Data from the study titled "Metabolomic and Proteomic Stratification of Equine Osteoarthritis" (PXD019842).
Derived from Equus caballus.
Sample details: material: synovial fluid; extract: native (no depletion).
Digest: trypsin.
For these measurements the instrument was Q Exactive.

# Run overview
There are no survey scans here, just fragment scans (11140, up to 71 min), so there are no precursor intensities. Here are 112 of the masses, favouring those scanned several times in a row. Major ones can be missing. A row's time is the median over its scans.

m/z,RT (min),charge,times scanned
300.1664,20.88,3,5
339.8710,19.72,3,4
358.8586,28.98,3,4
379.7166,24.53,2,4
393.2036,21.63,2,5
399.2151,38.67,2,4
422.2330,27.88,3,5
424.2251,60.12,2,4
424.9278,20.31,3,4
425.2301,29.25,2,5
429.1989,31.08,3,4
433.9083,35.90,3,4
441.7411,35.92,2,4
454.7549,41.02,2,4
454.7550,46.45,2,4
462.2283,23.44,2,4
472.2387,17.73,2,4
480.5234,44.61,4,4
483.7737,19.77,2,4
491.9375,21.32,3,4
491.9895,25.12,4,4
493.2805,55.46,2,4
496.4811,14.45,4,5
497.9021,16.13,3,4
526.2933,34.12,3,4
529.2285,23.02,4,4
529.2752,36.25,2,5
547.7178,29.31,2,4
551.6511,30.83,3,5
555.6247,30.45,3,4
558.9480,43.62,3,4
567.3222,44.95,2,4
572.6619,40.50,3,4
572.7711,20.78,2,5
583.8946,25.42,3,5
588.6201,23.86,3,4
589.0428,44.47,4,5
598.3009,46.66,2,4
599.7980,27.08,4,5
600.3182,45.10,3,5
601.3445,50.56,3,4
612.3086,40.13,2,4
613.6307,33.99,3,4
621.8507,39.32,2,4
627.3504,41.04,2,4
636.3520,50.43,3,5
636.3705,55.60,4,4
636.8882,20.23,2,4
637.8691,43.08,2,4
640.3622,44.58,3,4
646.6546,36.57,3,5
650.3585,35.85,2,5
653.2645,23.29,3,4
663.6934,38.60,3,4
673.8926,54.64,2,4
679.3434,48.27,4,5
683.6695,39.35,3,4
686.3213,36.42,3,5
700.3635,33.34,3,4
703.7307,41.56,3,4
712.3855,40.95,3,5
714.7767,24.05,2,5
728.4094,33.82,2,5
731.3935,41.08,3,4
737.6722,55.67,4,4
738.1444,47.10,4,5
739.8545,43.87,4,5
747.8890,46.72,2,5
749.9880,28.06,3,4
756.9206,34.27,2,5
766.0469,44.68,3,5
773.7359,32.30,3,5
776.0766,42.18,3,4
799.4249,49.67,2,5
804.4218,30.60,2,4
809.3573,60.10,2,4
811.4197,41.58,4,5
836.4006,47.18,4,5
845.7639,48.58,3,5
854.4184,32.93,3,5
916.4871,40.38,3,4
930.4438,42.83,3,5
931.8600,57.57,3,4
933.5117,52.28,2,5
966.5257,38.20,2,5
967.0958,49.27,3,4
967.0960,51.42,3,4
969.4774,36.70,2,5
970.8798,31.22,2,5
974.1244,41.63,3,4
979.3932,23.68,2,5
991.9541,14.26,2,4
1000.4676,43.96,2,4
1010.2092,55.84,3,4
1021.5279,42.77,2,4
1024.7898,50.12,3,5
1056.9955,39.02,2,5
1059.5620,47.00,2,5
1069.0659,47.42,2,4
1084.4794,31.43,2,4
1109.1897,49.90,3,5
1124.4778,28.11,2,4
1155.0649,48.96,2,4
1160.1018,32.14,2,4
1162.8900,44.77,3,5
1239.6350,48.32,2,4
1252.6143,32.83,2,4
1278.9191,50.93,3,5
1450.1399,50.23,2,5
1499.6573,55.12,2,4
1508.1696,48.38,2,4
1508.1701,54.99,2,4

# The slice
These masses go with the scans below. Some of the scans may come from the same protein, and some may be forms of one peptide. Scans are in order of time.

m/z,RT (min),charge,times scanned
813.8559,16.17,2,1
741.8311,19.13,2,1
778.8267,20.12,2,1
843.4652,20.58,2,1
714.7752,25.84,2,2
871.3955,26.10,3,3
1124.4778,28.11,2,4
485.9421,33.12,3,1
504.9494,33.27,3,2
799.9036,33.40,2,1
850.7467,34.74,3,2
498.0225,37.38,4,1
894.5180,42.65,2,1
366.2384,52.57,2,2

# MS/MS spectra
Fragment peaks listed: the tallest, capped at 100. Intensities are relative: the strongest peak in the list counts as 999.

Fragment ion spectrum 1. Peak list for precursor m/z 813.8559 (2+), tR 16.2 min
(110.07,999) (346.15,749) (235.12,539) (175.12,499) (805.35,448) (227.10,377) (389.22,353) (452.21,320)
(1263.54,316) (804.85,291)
First choice: HPEAQEDQSTDVDR
Certainty: 0.90
Could also be: nothing close
From: Sushi, nidogen and EGF-like domain-containing protein 1 (SNED1, F6RXB8)
Annotated peaks: 110.07 immonium H | 346.15 b3-H2O | 235.12 b2 | 175.12 y1 | 805.35 parent-NH3^2+ | 227.10 int(PE) | 389.22 y3 | 1263.54 y11 | 804.85 parent-H2O^2+

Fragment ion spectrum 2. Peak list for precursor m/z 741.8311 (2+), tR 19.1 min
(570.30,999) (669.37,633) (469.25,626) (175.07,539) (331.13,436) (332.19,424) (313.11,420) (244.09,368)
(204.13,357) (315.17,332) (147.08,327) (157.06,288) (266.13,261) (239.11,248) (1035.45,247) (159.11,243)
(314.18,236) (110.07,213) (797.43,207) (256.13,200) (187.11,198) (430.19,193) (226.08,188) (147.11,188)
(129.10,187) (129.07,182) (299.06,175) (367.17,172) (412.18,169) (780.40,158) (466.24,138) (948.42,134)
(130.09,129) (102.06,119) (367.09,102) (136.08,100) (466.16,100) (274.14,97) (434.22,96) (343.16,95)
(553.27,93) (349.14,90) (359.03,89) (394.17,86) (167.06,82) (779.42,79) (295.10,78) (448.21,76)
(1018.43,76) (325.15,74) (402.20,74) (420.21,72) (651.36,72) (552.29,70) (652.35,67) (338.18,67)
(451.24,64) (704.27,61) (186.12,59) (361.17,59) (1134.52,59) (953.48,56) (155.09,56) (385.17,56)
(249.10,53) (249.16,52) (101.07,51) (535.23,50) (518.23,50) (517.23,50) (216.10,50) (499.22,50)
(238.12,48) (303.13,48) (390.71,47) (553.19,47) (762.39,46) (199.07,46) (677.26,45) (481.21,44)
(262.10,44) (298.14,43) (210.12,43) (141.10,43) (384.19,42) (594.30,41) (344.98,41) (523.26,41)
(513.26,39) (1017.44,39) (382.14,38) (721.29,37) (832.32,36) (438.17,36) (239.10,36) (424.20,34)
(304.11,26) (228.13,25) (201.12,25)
First choice: SSSSVSC[Trioxidation]QVTHQGK
Certainty: 0.90
Could also be: nothing close
From: Immmunoglobulin lambda light chain variable region (IGL, A0A0A1E6F3)
Annotated peaks: 570.30 y5 | 669.37 y6 | 469.25 y4 | 175.07 b2 | 331.13 b4-H2O | 332.19 y3 | 244.09 b3-H2O | 204.13 y2 | 315.17 y3-NH3 | 147.08 a2 | 157.06 b2-H2O | 266.13 int(HQ) | 239.11 int(TH) | 1035.45 y9 | 314.18 y3-H2O | 110.07 immonium H | 797.43 y7 | 256.13 int(SSV-H2O) | 187.11 y2-NH3 | 430.19 b5-H2O | 147.11 y1 | 129.10 y1-H2O | 367.17 int(THQ) | 780.40 y7-NH3 | 466.24 int(QVTH) | 948.42 y8 | 130.09 y1-NH3 | 367.09 int(SC[Trioxidation]Q) | 466.16 int(VSC[Trioxidation]Q) | 274.14 int(SSV) | 553.27 y5-NH3 | 349.14 b4 | 779.42 y7-H2O | 448.21 b5 | 1018.43 y9-NH3 | 420.21 a5 | 651.36 y6-H2O | 552.29 y5-H2O | 652.35 y6-NH3 | 338.18 int(VTH) | 451.24 y4-H2O | 186.12 y2-H2O | 361.17 int(SSSV) | 1134.52 y10 | 101.07 immonium Q | 535.23 b6 | 518.23 y9^2+ | 517.23 b6-H2O | 390.71 y7-NH3^2+ | 262.10 b3 | 1017.44 y9-H2O | 424.20 int(THQG) | 228.13 int(QV) | 201.12 int(VT)

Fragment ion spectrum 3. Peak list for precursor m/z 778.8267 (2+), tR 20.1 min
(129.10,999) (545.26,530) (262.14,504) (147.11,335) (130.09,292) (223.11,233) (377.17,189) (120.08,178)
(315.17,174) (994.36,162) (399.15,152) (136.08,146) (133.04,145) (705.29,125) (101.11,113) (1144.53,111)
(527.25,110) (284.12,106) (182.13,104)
First choice: KADFTEC[Carbamidomethyl]C[Carbamidomethyl]PADDK
Certainty: 0.99
Could also be: nothing close
From: Albumin (ALB, P35747)
Annotated peaks: 129.10 y1-H2O | 545.26 y5 | 262.14 y2 | 147.11 y1 | 130.09 y1-NH3 | 377.17 y3 | 120.08 immonium F | 315.17 b3 | 994.36 y8 | 399.15 int(PADD) | 133.04 immonium C(cam) | 705.29 y6 | 101.11 a1 | 527.25 y5-H2O | 284.12 int(PAD) | 182.13 b2-H2O

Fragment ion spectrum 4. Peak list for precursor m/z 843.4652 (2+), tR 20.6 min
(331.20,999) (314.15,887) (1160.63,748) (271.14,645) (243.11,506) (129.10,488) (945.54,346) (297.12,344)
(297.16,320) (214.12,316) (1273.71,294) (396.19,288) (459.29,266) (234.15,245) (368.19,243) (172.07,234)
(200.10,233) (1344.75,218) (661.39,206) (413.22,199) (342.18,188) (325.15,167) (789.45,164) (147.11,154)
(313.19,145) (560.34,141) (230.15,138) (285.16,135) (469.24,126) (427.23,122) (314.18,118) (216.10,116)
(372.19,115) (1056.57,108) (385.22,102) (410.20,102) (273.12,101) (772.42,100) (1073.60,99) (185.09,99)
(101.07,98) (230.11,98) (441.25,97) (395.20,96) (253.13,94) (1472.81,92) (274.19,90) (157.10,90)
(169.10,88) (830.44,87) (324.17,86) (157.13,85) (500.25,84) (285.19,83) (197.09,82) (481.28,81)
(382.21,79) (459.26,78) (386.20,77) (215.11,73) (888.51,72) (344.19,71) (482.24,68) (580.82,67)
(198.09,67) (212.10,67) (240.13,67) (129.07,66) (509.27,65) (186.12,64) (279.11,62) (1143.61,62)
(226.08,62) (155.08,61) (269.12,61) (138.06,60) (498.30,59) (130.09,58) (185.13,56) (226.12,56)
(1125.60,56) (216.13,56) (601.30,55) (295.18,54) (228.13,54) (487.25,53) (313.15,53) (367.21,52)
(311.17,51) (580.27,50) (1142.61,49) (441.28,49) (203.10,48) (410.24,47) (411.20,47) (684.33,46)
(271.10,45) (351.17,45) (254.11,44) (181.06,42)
First choice: VNGAAISQGVQTTKPSK
Certainty: 0.95
Could also be: nothing close
From: Immmunoglobulin lambda light chain variable region (IGL, A0A0A1E6F3)
Annotated peaks: 331.20 y3 | 314.15 int(NGAA) | 1160.63 y11 | 271.14 b3 | 243.11 int(NGA) | 129.10 y1-H2O | 945.54 y9 | 214.12 b2 | 1273.71 y12 | 396.19 b5-NH3 | 459.29 y4 | 234.15 y2 | 172.07 int(NG) | 200.10 int(GAA) | 1344.75 y13 | 661.39 y6 | 413.22 b5 | 342.18 b4 | 325.15 b4-NH3 | 789.45 y7 | 147.11 y1 | 313.19 y3-H2O | 560.34 y5 | 230.15 int(TK) | 285.16 int(QGV) | 314.18 a4 | 216.10 int(SQ) | 372.19 int(SQGV) | 1056.57 y10-NH3 | 385.22 a5 | 273.12 int(SQG) | 772.42 y7-NH3 | 1073.60 y10 | 185.09 int(PS) | 101.07 immonium Q | 230.11 int(QT) | 395.20 b5-H2O | 253.13 b3-H2O | 1472.81 y15 | 157.10 int(GV) | 324.17 b4-H2O | 157.13 int(AI-CO) | 197.09 b2-NH3 | 459.26 int(QTTK) | 386.20 int(ISQG) | 888.51 y8 | 580.82 y11^2+ | 198.09 int(SQ-H2O) | 212.10 int(QT-H2O) | 129.07 int(GA) | 509.27 b6-NH3 | 186.12 a2 | 1143.61 y11-NH3 | 130.09 y1-NH3 | 185.13 int(AI) | 216.13 y2-H2O | 228.13 int(VQ) | 1142.61 y11-H2O | 441.28 y4-H2O | 203.10 int(TT) | 254.11 b3-NH3

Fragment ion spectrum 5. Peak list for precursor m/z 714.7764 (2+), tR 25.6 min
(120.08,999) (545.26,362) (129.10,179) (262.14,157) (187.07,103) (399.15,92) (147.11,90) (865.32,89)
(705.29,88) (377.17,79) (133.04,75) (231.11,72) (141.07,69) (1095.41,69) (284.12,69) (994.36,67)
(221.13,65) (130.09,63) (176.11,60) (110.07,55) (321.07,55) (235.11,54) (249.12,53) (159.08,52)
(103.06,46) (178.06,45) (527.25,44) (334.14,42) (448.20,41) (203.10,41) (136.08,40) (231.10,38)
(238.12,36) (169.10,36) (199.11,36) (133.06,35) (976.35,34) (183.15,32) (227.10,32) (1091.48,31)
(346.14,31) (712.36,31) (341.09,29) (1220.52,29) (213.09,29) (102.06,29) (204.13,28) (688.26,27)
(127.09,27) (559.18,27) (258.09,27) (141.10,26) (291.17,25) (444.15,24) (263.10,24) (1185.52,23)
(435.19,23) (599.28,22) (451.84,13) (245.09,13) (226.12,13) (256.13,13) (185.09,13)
Relative to scan 3, this peptide measures about 128.10 Da lighter. The peaks in common include that scan's y1, y2, y3, y5, y6 and y8. Moved by the same mass: scan 3's b3 to 187.07 (b2 here).
First choice: ADFTEC[Carbamidomethyl]C[Carbamidomethyl]PADDK
Certainty: 0.99
Could also be: nothing close
From: Albumin (ALB, P35747)
Annotated peaks: 120.08 immonium F | 545.26 y5 | 129.10 y1-H2O | 262.14 y2 | 187.07 b2 | 399.15 int(PADD) | 147.11 y1 | 865.32 y7 | 705.29 y6 | 377.17 y3 | 133.04 immonium C(cam) | 231.11 int(FT-H2O) | 1095.41 y9 | 284.12 int(PAD) | 994.36 y8 | 221.13 int(FT-CO) | 130.09 y1-NH3 | 321.07 int(C[Carbamidomethyl]C[Carbamidomethyl]) | 235.11 int(DF-CO) | 249.12 int(FT) | 159.08 a2 | 527.25 y5-H2O | 334.14 b3 | 448.20 y4 | 203.10 int(TE-CO) | 231.10 int(TE) | 169.10 int(PA) | 976.35 y8-H2O | 213.09 int(TE-H2O) | 102.06 immonium E | 688.26 y6-NH3 | 258.09 int(C[Carbamidomethyl]P) | 141.10 int(PA-CO) | 444.15 int(C[Carbamidomethyl]PAD) | 263.10 int(DF) | 435.19 b4

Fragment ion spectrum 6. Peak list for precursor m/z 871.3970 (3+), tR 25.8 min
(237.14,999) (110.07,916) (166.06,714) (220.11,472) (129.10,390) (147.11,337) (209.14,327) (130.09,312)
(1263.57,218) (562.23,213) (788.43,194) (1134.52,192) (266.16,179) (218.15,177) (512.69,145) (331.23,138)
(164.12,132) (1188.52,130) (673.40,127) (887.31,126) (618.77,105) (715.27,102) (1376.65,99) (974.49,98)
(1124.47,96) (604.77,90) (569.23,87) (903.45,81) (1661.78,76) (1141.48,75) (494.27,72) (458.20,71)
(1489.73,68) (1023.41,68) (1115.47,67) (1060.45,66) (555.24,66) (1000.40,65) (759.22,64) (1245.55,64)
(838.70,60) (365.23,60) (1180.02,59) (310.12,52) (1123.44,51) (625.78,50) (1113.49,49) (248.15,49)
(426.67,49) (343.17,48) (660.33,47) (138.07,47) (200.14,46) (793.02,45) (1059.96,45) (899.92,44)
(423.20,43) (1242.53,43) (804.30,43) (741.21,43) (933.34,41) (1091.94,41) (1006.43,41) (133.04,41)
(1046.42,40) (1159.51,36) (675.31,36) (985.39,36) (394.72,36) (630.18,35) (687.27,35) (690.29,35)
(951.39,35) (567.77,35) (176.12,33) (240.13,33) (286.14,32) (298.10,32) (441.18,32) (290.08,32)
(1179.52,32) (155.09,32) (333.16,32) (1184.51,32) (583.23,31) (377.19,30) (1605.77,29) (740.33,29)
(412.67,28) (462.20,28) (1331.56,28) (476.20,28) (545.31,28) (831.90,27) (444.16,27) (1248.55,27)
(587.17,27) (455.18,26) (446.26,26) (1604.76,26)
First choice: VHKEC[Carbamidomethyl]C[Carbamidomethyl]HGDLLEC[Carbamidomethyl]ADDRADLAK
Certainty: 0.99
Could also be: nothing close
From: Albumin (ALB, P35747)
Annotated peaks: 237.14 b2 | 110.07 immonium H | 129.10 y1-H2O | 147.11 y1 | 209.14 a2 | 130.09 y1-NH3 | 1263.57 y11 | 562.23 b9^2+ | 788.43 y7 | 1134.52 y10 | 266.16 int(HK) | 218.15 y2 | 331.23 y3 | 1188.52 y20^2+ | 673.40 y6 | 618.77 b10^2+ | 1376.65 y12 | 974.49 y9 | 1124.47 y19^2+ | 903.45 y8 | 1661.78 y15 | 1141.48 b19^2+ | 494.27 b4 | 458.20 int(ADDR) | 1489.73 y13 | 1115.47 y19-H2O^2+ | 1060.45 y18^2+ isotope | 555.24 int(HKEC[Carbamidomethyl]) | 1245.55 y11-H2O | 365.23 b3 | 1180.02 y20-NH3^2+ | 310.12 int(HGD) | 1123.44 b9 | 343.17 int(DRA) | 200.14 y2-H2O | 1059.96 y18^2+ | 899.92 y16^2+ | 423.20 int(HGDL) | 133.04 immonium C(cam) | 675.31 b11^2+ | 394.72 y7^2+ | 951.39 b7 | 567.77 y10^2+ | 286.14 int(GDL) | 298.10 int(C[Carbamidomethyl]H) | 290.08 int(EC[Carbamidomethyl]) | 1179.52 y20-H2O^2+ | 1605.77 y14 isotope | 476.20 b7^2+ | 587.17 int(EC[Carbamidomethyl]C[Carbamidomethyl]H) | 446.26 y4 | 1604.76 y14

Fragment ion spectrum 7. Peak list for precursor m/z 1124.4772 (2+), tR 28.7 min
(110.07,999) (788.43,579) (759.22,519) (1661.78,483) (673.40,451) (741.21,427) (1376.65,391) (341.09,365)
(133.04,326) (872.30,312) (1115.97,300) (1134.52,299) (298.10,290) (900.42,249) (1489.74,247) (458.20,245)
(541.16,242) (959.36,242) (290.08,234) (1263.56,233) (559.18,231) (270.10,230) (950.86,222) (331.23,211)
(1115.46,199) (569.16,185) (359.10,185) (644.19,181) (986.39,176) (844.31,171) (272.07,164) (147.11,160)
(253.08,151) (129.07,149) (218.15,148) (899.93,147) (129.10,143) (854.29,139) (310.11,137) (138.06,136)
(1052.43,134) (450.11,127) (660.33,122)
Relative to scan 6, this peptide measures about 364.23 Da lighter. Recurring here: that scan's y6, y7, y10, y11, y12, y13, y15 and y16^2+. Moved by the same mass, divided by the ion's charge: scan 6's b9 to 759.22 (b6 here), b19^2+ to 959.36 (b16^2+ here).
First choice: EC[Carbamidomethyl]C[Carbamidomethyl]HGDLLEC[Carbamidomethyl]ADDRADLAK
Certainty: 0.99
Could also be: nothing close
From: Albumin (ALB, P35747)
Annotated peaks: 110.07 immonium H | 788.43 y7 | 759.22 b6 | 1661.78 y15 | 673.40 y6 | 741.21 b6-H2O | 1376.65 y12 | 133.04 immonium C(cam) | 872.30 b7 | 1134.52 y10 | 298.10 int(C[Carbamidomethyl]H) | 1489.74 y13 | 458.20 int(ADDR) | 959.36 b16^2+ | 290.08 b2 | 1263.56 y11 | 270.10 int(C[Carbamidomethyl]H-CO) | 950.86 b16-NH3^2+ | 331.23 y3 | 1115.46 parent-H2O^2+ | 569.16 b4-H2O | 644.19 b5 | 844.31 a7 | 272.07 b2-H2O | 147.11 y1 | 218.15 y2 | 899.93 y16^2+ | 129.10 y1-H2O | 854.29 b7-H2O | 310.11 int(HGD) | 450.11 b3

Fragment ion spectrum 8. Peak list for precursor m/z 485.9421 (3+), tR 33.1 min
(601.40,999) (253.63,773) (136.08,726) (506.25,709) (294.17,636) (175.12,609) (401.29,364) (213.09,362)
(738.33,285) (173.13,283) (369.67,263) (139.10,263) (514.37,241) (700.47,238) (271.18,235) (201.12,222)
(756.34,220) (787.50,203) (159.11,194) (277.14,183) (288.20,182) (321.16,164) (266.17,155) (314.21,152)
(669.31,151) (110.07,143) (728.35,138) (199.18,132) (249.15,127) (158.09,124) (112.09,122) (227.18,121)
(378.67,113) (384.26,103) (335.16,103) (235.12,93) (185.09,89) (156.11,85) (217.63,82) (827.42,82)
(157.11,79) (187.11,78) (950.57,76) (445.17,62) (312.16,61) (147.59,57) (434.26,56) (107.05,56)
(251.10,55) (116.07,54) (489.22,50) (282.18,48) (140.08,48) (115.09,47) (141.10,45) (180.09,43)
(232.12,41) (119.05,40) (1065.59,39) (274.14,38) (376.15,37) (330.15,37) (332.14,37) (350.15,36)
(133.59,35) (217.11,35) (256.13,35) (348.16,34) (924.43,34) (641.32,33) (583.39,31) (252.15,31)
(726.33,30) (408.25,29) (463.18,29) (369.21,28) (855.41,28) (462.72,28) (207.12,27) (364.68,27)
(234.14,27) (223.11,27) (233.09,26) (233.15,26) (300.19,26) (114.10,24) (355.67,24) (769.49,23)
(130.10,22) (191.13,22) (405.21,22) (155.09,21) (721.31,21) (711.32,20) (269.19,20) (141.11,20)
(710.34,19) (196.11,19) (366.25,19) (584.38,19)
First choice: RHPDYSVSLLLR
Certainty: 0.99
Could also be: nothing close
From: Albumin (ALB, P35747)
Annotated peaks: 601.40 y5 | 253.63 b4^2+ | 136.08 immonium Y | 506.25 b4 | 294.17 b2 | 175.12 y1 | 401.29 y3 | 213.09 int(PD) | 738.33 b6-H2O | 173.13 int(SL-CO) | 369.67 b6-H2O^2+ | 514.37 y4 | 700.47 y6 | 271.18 y2-NH3 | 201.12 int(SL) | 756.34 b6 | 787.50 y7 | 277.14 b2-NH3 | 288.20 y2 | 266.17 a2 | 314.21 int(SLL) | 669.31 b5 | 110.07 immonium H | 728.35 a6 | 199.18 int(LL-CO) | 158.09 y1-NH3 | 112.09 immonium R-NH3 | 227.18 int(LL) | 378.67 b6^2+ | 384.26 y3-NH3 | 335.16 b5^2+ | 235.12 int(HP) | 185.09 int(PD-CO) | 827.42 a7 | 157.11 y1-H2O | 187.11 b3-H2O^2+ | 950.57 y8 | 147.59 b2^2+ | 251.10 int(YS) | 489.22 b4-NH3 | 282.18 int(VSL-H2O) | 1065.59 y9 | 274.14 int(SVS) | 376.15 int(PDY) | 350.15 int(HPD) | 256.13 int(SVS-H2O) | 924.43 b8-H2O | 641.32 a5 | 583.39 y5-H2O | 463.18 int(PDYS) | 855.41 b7 | 462.72 b8-H2O^2+ | 207.12 int(HP-CO) | 223.11 int(YS-CO) | 233.09 int(YS-H2O) | 300.19 int(VSL) | 769.49 y7-H2O | 196.11 b3^2+ | 584.38 y5-NH3

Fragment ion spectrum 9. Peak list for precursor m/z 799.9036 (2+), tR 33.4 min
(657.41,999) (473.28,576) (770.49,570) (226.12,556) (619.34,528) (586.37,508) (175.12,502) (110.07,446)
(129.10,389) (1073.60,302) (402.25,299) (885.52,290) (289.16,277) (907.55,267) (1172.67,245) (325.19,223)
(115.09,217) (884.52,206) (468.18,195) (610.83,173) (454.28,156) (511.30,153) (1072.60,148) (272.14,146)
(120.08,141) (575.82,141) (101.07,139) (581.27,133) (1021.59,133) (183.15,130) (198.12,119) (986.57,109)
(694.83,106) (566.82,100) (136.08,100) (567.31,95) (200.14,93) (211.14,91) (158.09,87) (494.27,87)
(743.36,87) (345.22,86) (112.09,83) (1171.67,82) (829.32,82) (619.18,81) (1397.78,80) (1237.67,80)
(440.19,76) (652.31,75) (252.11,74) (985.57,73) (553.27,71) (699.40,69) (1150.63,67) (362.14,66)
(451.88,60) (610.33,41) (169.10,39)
First choice: LPC[Trioxidation]SENHLALALNR
Certainty: 0.90
Could also be: nothing close
From: Albumin (ALB, P35747)
Annotated peaks: 657.41 y6 | 473.28 y4 | 770.49 y7 | 619.34 y11^2+ | 586.37 y5 | 175.12 y1 | 110.07 immonium H | 402.25 y3 | 289.16 y2 | 907.55 y8 | 468.18 int(SENH) | 610.83 y11-NH3^2+ | 454.28 y8^2+ | 511.30 y9^2+ | 272.14 y2-NH3 | 575.82 y10^2+ | 1021.59 y9 | 183.15 a2 | 694.83 y12^2+ | 566.82 y10-H2O^2+ | 567.31 y10-NH3^2+ | 211.14 b2 | 158.09 y1-NH3 | 743.36 y13^2+ | 112.09 immonium R-NH3 | 829.32 b7 | 1237.67 y11 | 252.11 int(NH) | 1150.63 y10 | 362.14 b3 | 610.33 y11-H2O^2+

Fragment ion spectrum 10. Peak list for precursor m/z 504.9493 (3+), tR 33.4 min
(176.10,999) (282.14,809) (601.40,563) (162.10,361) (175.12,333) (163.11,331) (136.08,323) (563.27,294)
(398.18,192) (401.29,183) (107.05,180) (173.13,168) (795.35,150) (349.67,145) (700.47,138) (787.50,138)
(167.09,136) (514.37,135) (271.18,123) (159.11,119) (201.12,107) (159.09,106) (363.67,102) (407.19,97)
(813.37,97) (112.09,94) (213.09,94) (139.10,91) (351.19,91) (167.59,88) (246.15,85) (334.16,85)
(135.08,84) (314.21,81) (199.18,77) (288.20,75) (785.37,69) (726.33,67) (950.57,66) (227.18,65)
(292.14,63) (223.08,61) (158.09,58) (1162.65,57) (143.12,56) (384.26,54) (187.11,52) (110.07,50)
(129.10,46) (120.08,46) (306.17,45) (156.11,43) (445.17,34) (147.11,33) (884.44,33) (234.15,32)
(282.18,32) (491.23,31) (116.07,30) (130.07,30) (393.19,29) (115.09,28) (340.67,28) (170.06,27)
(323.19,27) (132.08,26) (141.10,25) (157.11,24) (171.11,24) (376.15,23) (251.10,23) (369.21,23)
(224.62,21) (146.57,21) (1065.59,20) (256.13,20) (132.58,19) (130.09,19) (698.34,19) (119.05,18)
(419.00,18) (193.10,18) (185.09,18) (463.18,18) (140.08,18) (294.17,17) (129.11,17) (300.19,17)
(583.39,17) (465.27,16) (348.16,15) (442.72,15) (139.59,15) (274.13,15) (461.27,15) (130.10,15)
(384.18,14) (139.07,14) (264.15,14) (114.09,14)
First choice: [Carbamidomethyl]-RHPDYSVSLLLR
Certainty: 0.45
Could also be: RH[Carbamidomethyl]PDYSVSLLLR 0.30; other 0.25
The site of the modification is ambiguous.
From: Albumin (ALB, P35747), if the peptide is right
Annotated peaks, taking the likeliest candidate: 176.10 b2^2+ | 282.14 b4^2+ | 601.40 y5 | 175.12 y1 | 136.08 immonium Y | 563.27 b4 | 398.18 b6-H2O^2+ | 401.29 y3 | 173.13 int(SL-CO) | 795.35 b6-H2O | 700.47 y6 | 787.50 y7 | 167.09 b2-H2O^2+ | 514.37 y4 | 271.18 y2-NH3 | 159.11 int(SV-CO) | 201.12 int(SL) | 363.67 b5^2+ | 407.19 b6^2+ | 813.37 b6 | 112.09 immonium R-NH3 | 213.09 int(PD) | 351.19 b2 | 167.59 b2-NH3^2+ | 334.16 b2-NH3 | 314.21 int(SLL) | 199.18 int(LL-CO) | 288.20 y2 | 785.37 a6 | 726.33 b5 | 950.57 y8 | 227.18 int(LL) | 158.09 y1-NH3 | 1162.65 y10 | 384.26 y3-NH3 | 187.11 int(SV) | 110.07 immonium H | 282.18 int(VSL-H2O) | 491.23 b8-H2O^2+ | 323.19 a2 | 157.11 y1-H2O | 376.15 int(PDY) | 251.10 int(YS) | 224.62 b3^2+ | 1065.59 y9 | 698.34 a5 | 185.09 int(PD-CO) | 463.18 int(PDYS) | 129.11 immonium R | 300.19 int(VSL) | 583.39 y5-H2O

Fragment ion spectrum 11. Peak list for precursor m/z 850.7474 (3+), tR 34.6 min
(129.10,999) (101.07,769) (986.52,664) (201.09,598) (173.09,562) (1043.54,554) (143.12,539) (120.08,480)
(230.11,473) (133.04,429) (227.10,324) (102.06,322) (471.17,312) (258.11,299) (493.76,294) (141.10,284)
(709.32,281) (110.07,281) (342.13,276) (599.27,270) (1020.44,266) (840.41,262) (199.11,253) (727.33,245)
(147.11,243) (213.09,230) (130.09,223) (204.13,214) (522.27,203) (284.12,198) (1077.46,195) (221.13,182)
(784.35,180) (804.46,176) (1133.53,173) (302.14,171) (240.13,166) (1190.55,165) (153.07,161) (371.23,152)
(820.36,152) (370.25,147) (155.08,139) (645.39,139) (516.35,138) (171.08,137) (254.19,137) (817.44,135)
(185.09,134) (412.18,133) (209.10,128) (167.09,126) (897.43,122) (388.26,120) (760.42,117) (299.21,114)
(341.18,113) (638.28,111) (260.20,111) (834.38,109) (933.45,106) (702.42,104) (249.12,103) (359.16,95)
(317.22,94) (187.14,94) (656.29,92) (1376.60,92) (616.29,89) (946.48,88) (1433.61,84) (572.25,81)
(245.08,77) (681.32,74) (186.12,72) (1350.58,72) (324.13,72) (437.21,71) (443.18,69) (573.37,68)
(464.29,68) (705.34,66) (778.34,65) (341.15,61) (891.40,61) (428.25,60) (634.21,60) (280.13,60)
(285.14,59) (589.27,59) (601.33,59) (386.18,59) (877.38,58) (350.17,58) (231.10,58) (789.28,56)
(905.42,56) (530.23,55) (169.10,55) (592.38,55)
First choice: AETFTFHADIC[Carbamidomethyl]TLPEDE[Carbamidomethyl]KQIK
Certainty: 0.20
Could also be: AETFTFHADIC[Carbamidomethyl]TLPEDEK[Carbamidomethyl]QIK 0.20; AETFTFHADIC[Carbamidomethyl]TLPED[Carbamidomethyl]EKQIK 0.15; AETFTFHADIC[Carbamidomethyl]TLPE[Carbamidomethyl]DEKQIK 0.15; other 0.30
The site of the modification is ambiguous.
From: Albumin (ALB, P35747), if the peptide is right
Annotated peaks, taking the likeliest candidate: 129.10 y1-H2O | 101.07 immonium Q | 201.09 b2 | 173.09 a2 | 1043.54 y8 | 120.08 immonium F | 133.04 immonium C(cam) | 102.06 immonium E | 110.07 immonium H | 342.13 int(PED) | 1020.44 b9 | 147.11 y1 | 130.09 y1-NH3 | 522.27 y8^2+ | 284.12 b3-H2O | 784.35 int(PEDE[Carbamidomethyl]KQ) | 1133.53 b10 | 302.14 b3 | 371.23 y3-NH3 | 370.25 y3-H2O | 516.35 y4 | 817.44 y6 | 388.26 y3 | 638.28 b11-H2O^2+ | 260.20 y2 | 834.38 b7 | 702.42 y5 | 656.29 int(PEDE[Carbamidomethyl]K) | 1376.60 b12-H2O | 946.48 y7 | 324.13 int(HAD) | 437.21 int(HADI) | 386.18 int(TFH) | 350.17 int(TFT) | 905.42 b8

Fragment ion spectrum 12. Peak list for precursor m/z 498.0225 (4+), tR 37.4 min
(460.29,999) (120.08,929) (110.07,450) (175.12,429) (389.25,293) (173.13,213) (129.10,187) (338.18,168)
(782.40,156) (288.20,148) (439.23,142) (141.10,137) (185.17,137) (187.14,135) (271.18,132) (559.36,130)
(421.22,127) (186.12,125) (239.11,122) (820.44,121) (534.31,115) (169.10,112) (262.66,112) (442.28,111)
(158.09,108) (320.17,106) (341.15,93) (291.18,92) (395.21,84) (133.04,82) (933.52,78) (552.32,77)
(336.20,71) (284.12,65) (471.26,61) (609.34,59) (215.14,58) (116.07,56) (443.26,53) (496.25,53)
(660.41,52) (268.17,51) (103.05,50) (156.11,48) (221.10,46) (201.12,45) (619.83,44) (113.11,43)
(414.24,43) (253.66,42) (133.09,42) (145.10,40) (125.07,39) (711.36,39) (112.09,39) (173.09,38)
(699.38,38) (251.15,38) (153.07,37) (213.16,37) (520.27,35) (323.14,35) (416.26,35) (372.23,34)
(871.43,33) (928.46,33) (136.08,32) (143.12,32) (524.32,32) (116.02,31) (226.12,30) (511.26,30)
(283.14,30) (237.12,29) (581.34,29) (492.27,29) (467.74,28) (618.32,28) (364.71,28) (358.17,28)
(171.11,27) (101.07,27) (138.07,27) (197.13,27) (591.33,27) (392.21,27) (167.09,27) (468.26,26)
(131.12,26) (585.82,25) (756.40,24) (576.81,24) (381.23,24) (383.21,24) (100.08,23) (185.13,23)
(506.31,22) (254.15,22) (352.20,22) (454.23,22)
First choice: SLHTLFGDK[Carbamidomethyl]LC[Carbamidomethyl]TVATLR
Certainty: 0.50
Could also be: SLHTLFGD[Carbamidomethyl]KLC[Carbamidomethyl]TVATLR 0.25; other 0.25
The site of the modification is ambiguous.
From: Albumin (ALB, P35747), if the peptide is right
Annotated peaks, taking the likeliest candidate: 460.29 y4 | 120.08 immonium F | 110.07 immonium H | 175.12 y1 | 389.25 y3 | 173.13 a2 | 338.18 b3 | 288.20 y2 | 439.23 b4 | 187.14 int(TL-CO) | 271.18 y2-NH3 | 559.36 y5 | 421.22 b4-H2O | 186.12 y3-H2O^2+ | 239.11 int(HT) | 820.44 y7 | 534.31 b5-H2O | 442.28 y4-H2O | 158.09 y1-NH3 | 320.17 b3-H2O | 133.04 immonium C(cam) | 933.52 y8 | 552.32 b5 | 471.26 int(GDK[Carbamidomethyl]L) | 215.14 int(TL) | 443.26 y4-NH3 | 660.41 y6 | 221.10 int(HT-H2O) | 201.12 b2 | 414.24 int(DK[Carbamidomethyl]L) | 145.10 int(AT-CO) | 112.09 immonium R-NH3 | 173.09 int(AT) | 699.38 b6 | 251.15 int(LH) | 520.27 b9-NH3^2+ | 372.23 y3-NH3 | 871.43 b8 | 143.12 int(VA-CO) | 524.32 a5 | 358.17 int(GDK[Carbamidomethyl]) | 171.11 int(VA) | 197.13 int(TL-H2O) | 756.40 b7 | 352.20 int(LHT)

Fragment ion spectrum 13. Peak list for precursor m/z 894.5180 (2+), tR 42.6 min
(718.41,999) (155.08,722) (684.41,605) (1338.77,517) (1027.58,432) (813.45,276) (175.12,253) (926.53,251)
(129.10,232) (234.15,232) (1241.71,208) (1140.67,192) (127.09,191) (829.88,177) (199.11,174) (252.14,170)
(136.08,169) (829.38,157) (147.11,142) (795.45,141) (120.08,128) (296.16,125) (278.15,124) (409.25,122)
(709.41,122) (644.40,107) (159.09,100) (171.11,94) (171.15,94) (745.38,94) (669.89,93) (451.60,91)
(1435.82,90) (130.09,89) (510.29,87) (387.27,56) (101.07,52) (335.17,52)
First choice: VVPGPPTLTLEPAELVR
Certainty: 0.99
Could also be: nothing close
From: Macrophage colony-stimulating factor 1 receptor (CSF1R, A0A9L0S2G1)
Annotated peaks: 718.41 y13^2+ | 155.08 int(PG) | 684.41 y6 | 1338.77 y12 | 1027.58 y9 | 813.45 y7 | 175.12 y1 | 926.53 y8 | 1241.71 y11 | 1140.67 y10 | 127.09 int(PG-CO) | 199.11 int(PT) | 252.14 int(PGP) | 795.45 y15^2+ | 296.16 int(PPT) | 278.15 int(PPT-H2O) | 409.25 int(PPTL) | 709.41 y13-H2O^2+ | 171.11 int(PT-CO) | 171.15 a2 | 669.89 y12^2+ | 1435.82 y13 | 510.29 int(PPTLT) | 387.27 y3

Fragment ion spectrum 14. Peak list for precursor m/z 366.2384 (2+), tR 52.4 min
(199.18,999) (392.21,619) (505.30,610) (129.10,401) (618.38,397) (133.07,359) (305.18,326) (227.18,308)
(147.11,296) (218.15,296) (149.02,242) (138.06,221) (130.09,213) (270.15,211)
First choice: ILLSSAK
Certainty: 0.99
Could also be: nothing close
From: Albumin (ALB, P35747)
Annotated peaks: 199.18 a2 | 392.21 y4 | 505.30 y5 | 129.10 y1-H2O | 618.38 y6 | 305.18 y3 | 227.18 b2 | 147.11 y1 | 218.15 y2 | 130.09 y1-NH3

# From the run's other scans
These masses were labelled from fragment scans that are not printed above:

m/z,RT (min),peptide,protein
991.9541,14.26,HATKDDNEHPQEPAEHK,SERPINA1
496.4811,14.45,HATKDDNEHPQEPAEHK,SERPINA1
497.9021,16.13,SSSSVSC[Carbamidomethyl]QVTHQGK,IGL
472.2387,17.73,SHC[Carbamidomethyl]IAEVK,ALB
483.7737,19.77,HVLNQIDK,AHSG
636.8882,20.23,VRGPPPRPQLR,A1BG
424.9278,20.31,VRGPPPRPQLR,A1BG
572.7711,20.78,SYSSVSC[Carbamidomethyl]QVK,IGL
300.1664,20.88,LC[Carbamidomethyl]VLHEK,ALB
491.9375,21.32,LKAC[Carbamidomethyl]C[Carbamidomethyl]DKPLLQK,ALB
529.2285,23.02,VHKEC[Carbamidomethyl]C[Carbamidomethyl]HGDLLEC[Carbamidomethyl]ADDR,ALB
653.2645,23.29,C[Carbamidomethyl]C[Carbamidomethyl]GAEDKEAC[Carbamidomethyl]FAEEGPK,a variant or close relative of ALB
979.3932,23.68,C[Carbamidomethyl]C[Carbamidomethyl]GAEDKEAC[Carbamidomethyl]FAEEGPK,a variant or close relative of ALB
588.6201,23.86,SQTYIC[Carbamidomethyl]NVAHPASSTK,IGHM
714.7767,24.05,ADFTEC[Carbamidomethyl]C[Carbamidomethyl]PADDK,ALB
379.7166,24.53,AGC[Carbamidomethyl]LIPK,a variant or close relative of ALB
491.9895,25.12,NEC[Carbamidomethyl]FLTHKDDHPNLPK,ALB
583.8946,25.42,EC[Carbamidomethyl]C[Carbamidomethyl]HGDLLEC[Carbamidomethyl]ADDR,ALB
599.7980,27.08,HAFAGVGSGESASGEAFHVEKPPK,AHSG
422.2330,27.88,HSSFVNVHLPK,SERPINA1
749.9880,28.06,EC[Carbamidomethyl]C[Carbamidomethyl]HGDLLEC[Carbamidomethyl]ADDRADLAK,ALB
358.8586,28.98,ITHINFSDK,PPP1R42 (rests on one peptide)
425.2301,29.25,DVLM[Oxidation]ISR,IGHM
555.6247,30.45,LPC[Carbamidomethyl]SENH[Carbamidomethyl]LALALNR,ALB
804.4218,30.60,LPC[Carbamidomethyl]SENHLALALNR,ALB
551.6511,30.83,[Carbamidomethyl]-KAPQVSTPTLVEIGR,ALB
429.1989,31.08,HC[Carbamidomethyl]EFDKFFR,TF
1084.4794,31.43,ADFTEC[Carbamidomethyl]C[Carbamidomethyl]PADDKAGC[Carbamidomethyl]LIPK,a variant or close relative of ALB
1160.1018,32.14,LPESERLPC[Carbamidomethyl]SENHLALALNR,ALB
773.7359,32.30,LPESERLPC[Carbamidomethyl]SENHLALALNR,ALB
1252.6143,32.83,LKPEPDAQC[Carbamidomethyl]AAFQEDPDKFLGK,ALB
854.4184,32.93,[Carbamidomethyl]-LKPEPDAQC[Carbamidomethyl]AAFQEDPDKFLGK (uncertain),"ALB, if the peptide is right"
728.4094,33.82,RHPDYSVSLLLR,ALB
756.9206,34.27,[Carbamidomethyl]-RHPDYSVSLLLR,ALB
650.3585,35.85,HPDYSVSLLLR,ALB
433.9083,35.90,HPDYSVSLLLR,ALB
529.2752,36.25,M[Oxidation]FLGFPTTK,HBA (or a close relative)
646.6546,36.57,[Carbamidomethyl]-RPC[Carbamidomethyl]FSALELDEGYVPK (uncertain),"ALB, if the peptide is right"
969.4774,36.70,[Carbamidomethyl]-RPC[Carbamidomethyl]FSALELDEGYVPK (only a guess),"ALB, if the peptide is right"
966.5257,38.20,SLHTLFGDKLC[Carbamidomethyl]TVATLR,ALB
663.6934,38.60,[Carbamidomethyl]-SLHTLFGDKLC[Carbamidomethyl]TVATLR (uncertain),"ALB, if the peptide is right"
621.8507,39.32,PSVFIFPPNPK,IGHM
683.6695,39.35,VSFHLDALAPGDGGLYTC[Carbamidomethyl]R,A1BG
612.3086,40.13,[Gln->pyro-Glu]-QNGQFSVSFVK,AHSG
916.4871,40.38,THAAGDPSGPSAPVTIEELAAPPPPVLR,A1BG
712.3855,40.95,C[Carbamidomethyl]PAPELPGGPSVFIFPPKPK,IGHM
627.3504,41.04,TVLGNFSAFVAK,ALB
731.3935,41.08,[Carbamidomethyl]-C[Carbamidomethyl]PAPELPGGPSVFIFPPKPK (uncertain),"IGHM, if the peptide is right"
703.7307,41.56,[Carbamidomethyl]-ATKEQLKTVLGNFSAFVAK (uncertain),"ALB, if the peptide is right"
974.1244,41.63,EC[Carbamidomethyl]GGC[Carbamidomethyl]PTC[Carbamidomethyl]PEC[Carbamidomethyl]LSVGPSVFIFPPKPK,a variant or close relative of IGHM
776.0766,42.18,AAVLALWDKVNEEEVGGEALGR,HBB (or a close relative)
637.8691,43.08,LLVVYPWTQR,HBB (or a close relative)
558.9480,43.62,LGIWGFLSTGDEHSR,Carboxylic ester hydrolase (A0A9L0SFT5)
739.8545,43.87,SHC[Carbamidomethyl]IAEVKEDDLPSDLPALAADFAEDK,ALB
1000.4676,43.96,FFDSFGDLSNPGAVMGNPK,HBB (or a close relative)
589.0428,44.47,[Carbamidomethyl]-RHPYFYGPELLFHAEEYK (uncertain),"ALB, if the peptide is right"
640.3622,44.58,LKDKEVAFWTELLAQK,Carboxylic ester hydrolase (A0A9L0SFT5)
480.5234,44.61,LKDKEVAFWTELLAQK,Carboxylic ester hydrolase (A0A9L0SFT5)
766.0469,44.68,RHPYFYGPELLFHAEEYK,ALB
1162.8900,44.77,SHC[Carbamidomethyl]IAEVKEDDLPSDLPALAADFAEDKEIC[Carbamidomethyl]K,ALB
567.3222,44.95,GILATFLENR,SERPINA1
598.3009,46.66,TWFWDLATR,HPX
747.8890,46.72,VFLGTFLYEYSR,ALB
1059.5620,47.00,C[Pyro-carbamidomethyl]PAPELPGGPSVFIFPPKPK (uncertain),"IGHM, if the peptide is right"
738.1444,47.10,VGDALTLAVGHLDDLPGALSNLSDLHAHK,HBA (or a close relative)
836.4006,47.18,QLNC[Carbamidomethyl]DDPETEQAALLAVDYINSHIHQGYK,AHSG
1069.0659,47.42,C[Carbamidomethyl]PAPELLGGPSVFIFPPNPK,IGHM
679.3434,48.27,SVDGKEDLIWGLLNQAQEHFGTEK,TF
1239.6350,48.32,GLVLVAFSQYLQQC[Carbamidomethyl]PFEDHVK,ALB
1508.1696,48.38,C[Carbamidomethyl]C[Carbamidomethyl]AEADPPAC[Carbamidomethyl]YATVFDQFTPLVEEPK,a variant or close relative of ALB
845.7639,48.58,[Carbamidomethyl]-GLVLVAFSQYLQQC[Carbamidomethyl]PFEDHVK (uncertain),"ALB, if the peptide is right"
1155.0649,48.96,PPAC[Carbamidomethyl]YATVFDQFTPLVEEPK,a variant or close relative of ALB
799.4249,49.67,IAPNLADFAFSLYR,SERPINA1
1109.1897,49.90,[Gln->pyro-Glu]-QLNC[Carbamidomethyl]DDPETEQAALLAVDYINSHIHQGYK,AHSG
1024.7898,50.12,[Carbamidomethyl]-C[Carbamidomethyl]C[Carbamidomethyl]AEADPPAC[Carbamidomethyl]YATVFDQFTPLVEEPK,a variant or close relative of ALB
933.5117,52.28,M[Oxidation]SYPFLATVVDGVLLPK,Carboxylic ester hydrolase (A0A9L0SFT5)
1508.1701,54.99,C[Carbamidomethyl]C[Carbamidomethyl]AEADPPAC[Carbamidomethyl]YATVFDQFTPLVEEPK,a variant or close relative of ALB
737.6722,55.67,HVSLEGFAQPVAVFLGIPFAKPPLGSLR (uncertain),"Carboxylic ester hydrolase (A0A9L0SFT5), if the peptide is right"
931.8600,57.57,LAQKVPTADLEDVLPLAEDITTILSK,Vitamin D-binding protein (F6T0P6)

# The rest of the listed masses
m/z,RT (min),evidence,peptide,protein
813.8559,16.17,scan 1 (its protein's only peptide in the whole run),HPEAQEDQSTDVDR,SNED1 (rests on one peptide)
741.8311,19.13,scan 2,SSSSVSC[Trioxidation]QVTHQGK,IGL
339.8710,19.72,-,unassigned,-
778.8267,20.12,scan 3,KADFTEC[Carbamidomethyl]C[Carbamidomethyl]PADDK,ALB
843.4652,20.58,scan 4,VNGAAISQGVQTTKPSK,IGL
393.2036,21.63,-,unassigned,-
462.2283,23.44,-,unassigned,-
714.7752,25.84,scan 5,ADFTEC[Carbamidomethyl]C[Carbamidomethyl]PADDK,ALB
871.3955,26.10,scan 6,VHKEC[Carbamidomethyl]C[Carbamidomethyl]HGDLLEC[Carbamidomethyl]ADDRADLAK,ALB
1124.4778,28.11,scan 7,EC[Carbamidomethyl]C[Carbamidomethyl]HGDLLEC[Carbamidomethyl]ADDRADLAK,ALB
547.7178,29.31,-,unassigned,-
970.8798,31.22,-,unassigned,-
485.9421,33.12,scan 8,RHPDYSVSLLLR,ALB
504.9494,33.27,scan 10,[Carbamidomethyl]-RHPDYSVSLLLR (only a guess),"ALB, if the peptide is right"
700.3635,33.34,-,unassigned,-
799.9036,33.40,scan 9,LPC[Trioxidation]SENHLALALNR,ALB
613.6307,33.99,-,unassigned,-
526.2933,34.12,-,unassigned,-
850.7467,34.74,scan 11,AETFTFHADIC[Carbamidomethyl]TLPEDE[Carbamidomethyl]KQIK (only a guess),"ALB, if the peptide is right"
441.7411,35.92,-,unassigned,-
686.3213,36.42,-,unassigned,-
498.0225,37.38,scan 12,SLHTLFGDK[Carbamidomethyl]LC[Carbamidomethyl]TVATLR (uncertain),"ALB, if the peptide is right"
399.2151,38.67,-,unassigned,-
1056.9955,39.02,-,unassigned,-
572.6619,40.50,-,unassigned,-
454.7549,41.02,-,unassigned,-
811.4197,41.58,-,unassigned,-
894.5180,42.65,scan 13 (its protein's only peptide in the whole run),VVPGPPTLTLEPAELVR,CSF1R (rests on one peptide)
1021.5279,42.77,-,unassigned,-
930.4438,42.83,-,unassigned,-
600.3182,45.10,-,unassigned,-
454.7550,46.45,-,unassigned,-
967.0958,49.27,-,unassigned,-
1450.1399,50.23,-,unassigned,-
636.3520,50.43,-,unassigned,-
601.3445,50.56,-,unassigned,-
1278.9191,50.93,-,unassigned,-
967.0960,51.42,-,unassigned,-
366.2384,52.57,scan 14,ILLSSAK,ALB
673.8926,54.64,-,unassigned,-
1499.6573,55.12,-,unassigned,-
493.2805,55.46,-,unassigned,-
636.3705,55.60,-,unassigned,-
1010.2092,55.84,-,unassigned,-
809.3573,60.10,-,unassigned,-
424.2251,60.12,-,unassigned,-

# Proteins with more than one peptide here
- Scans 2 and 4: 2 peptides of Immmunoglobulin lambda light chain variable region (IGL, A0A0A1E6F3). These scans cover residues 174-190 and 211-224 of its 225 residues.
- Scans 3, 5, 6, 7, 8, 9 and 14: 7 peptides of Albumin (ALB, P35747). These scans cover residues 185-197, 212-218, 264-285, 360-371 and 469-482 of its 607 residues. Scans 10, 11 and 12 may belong here too.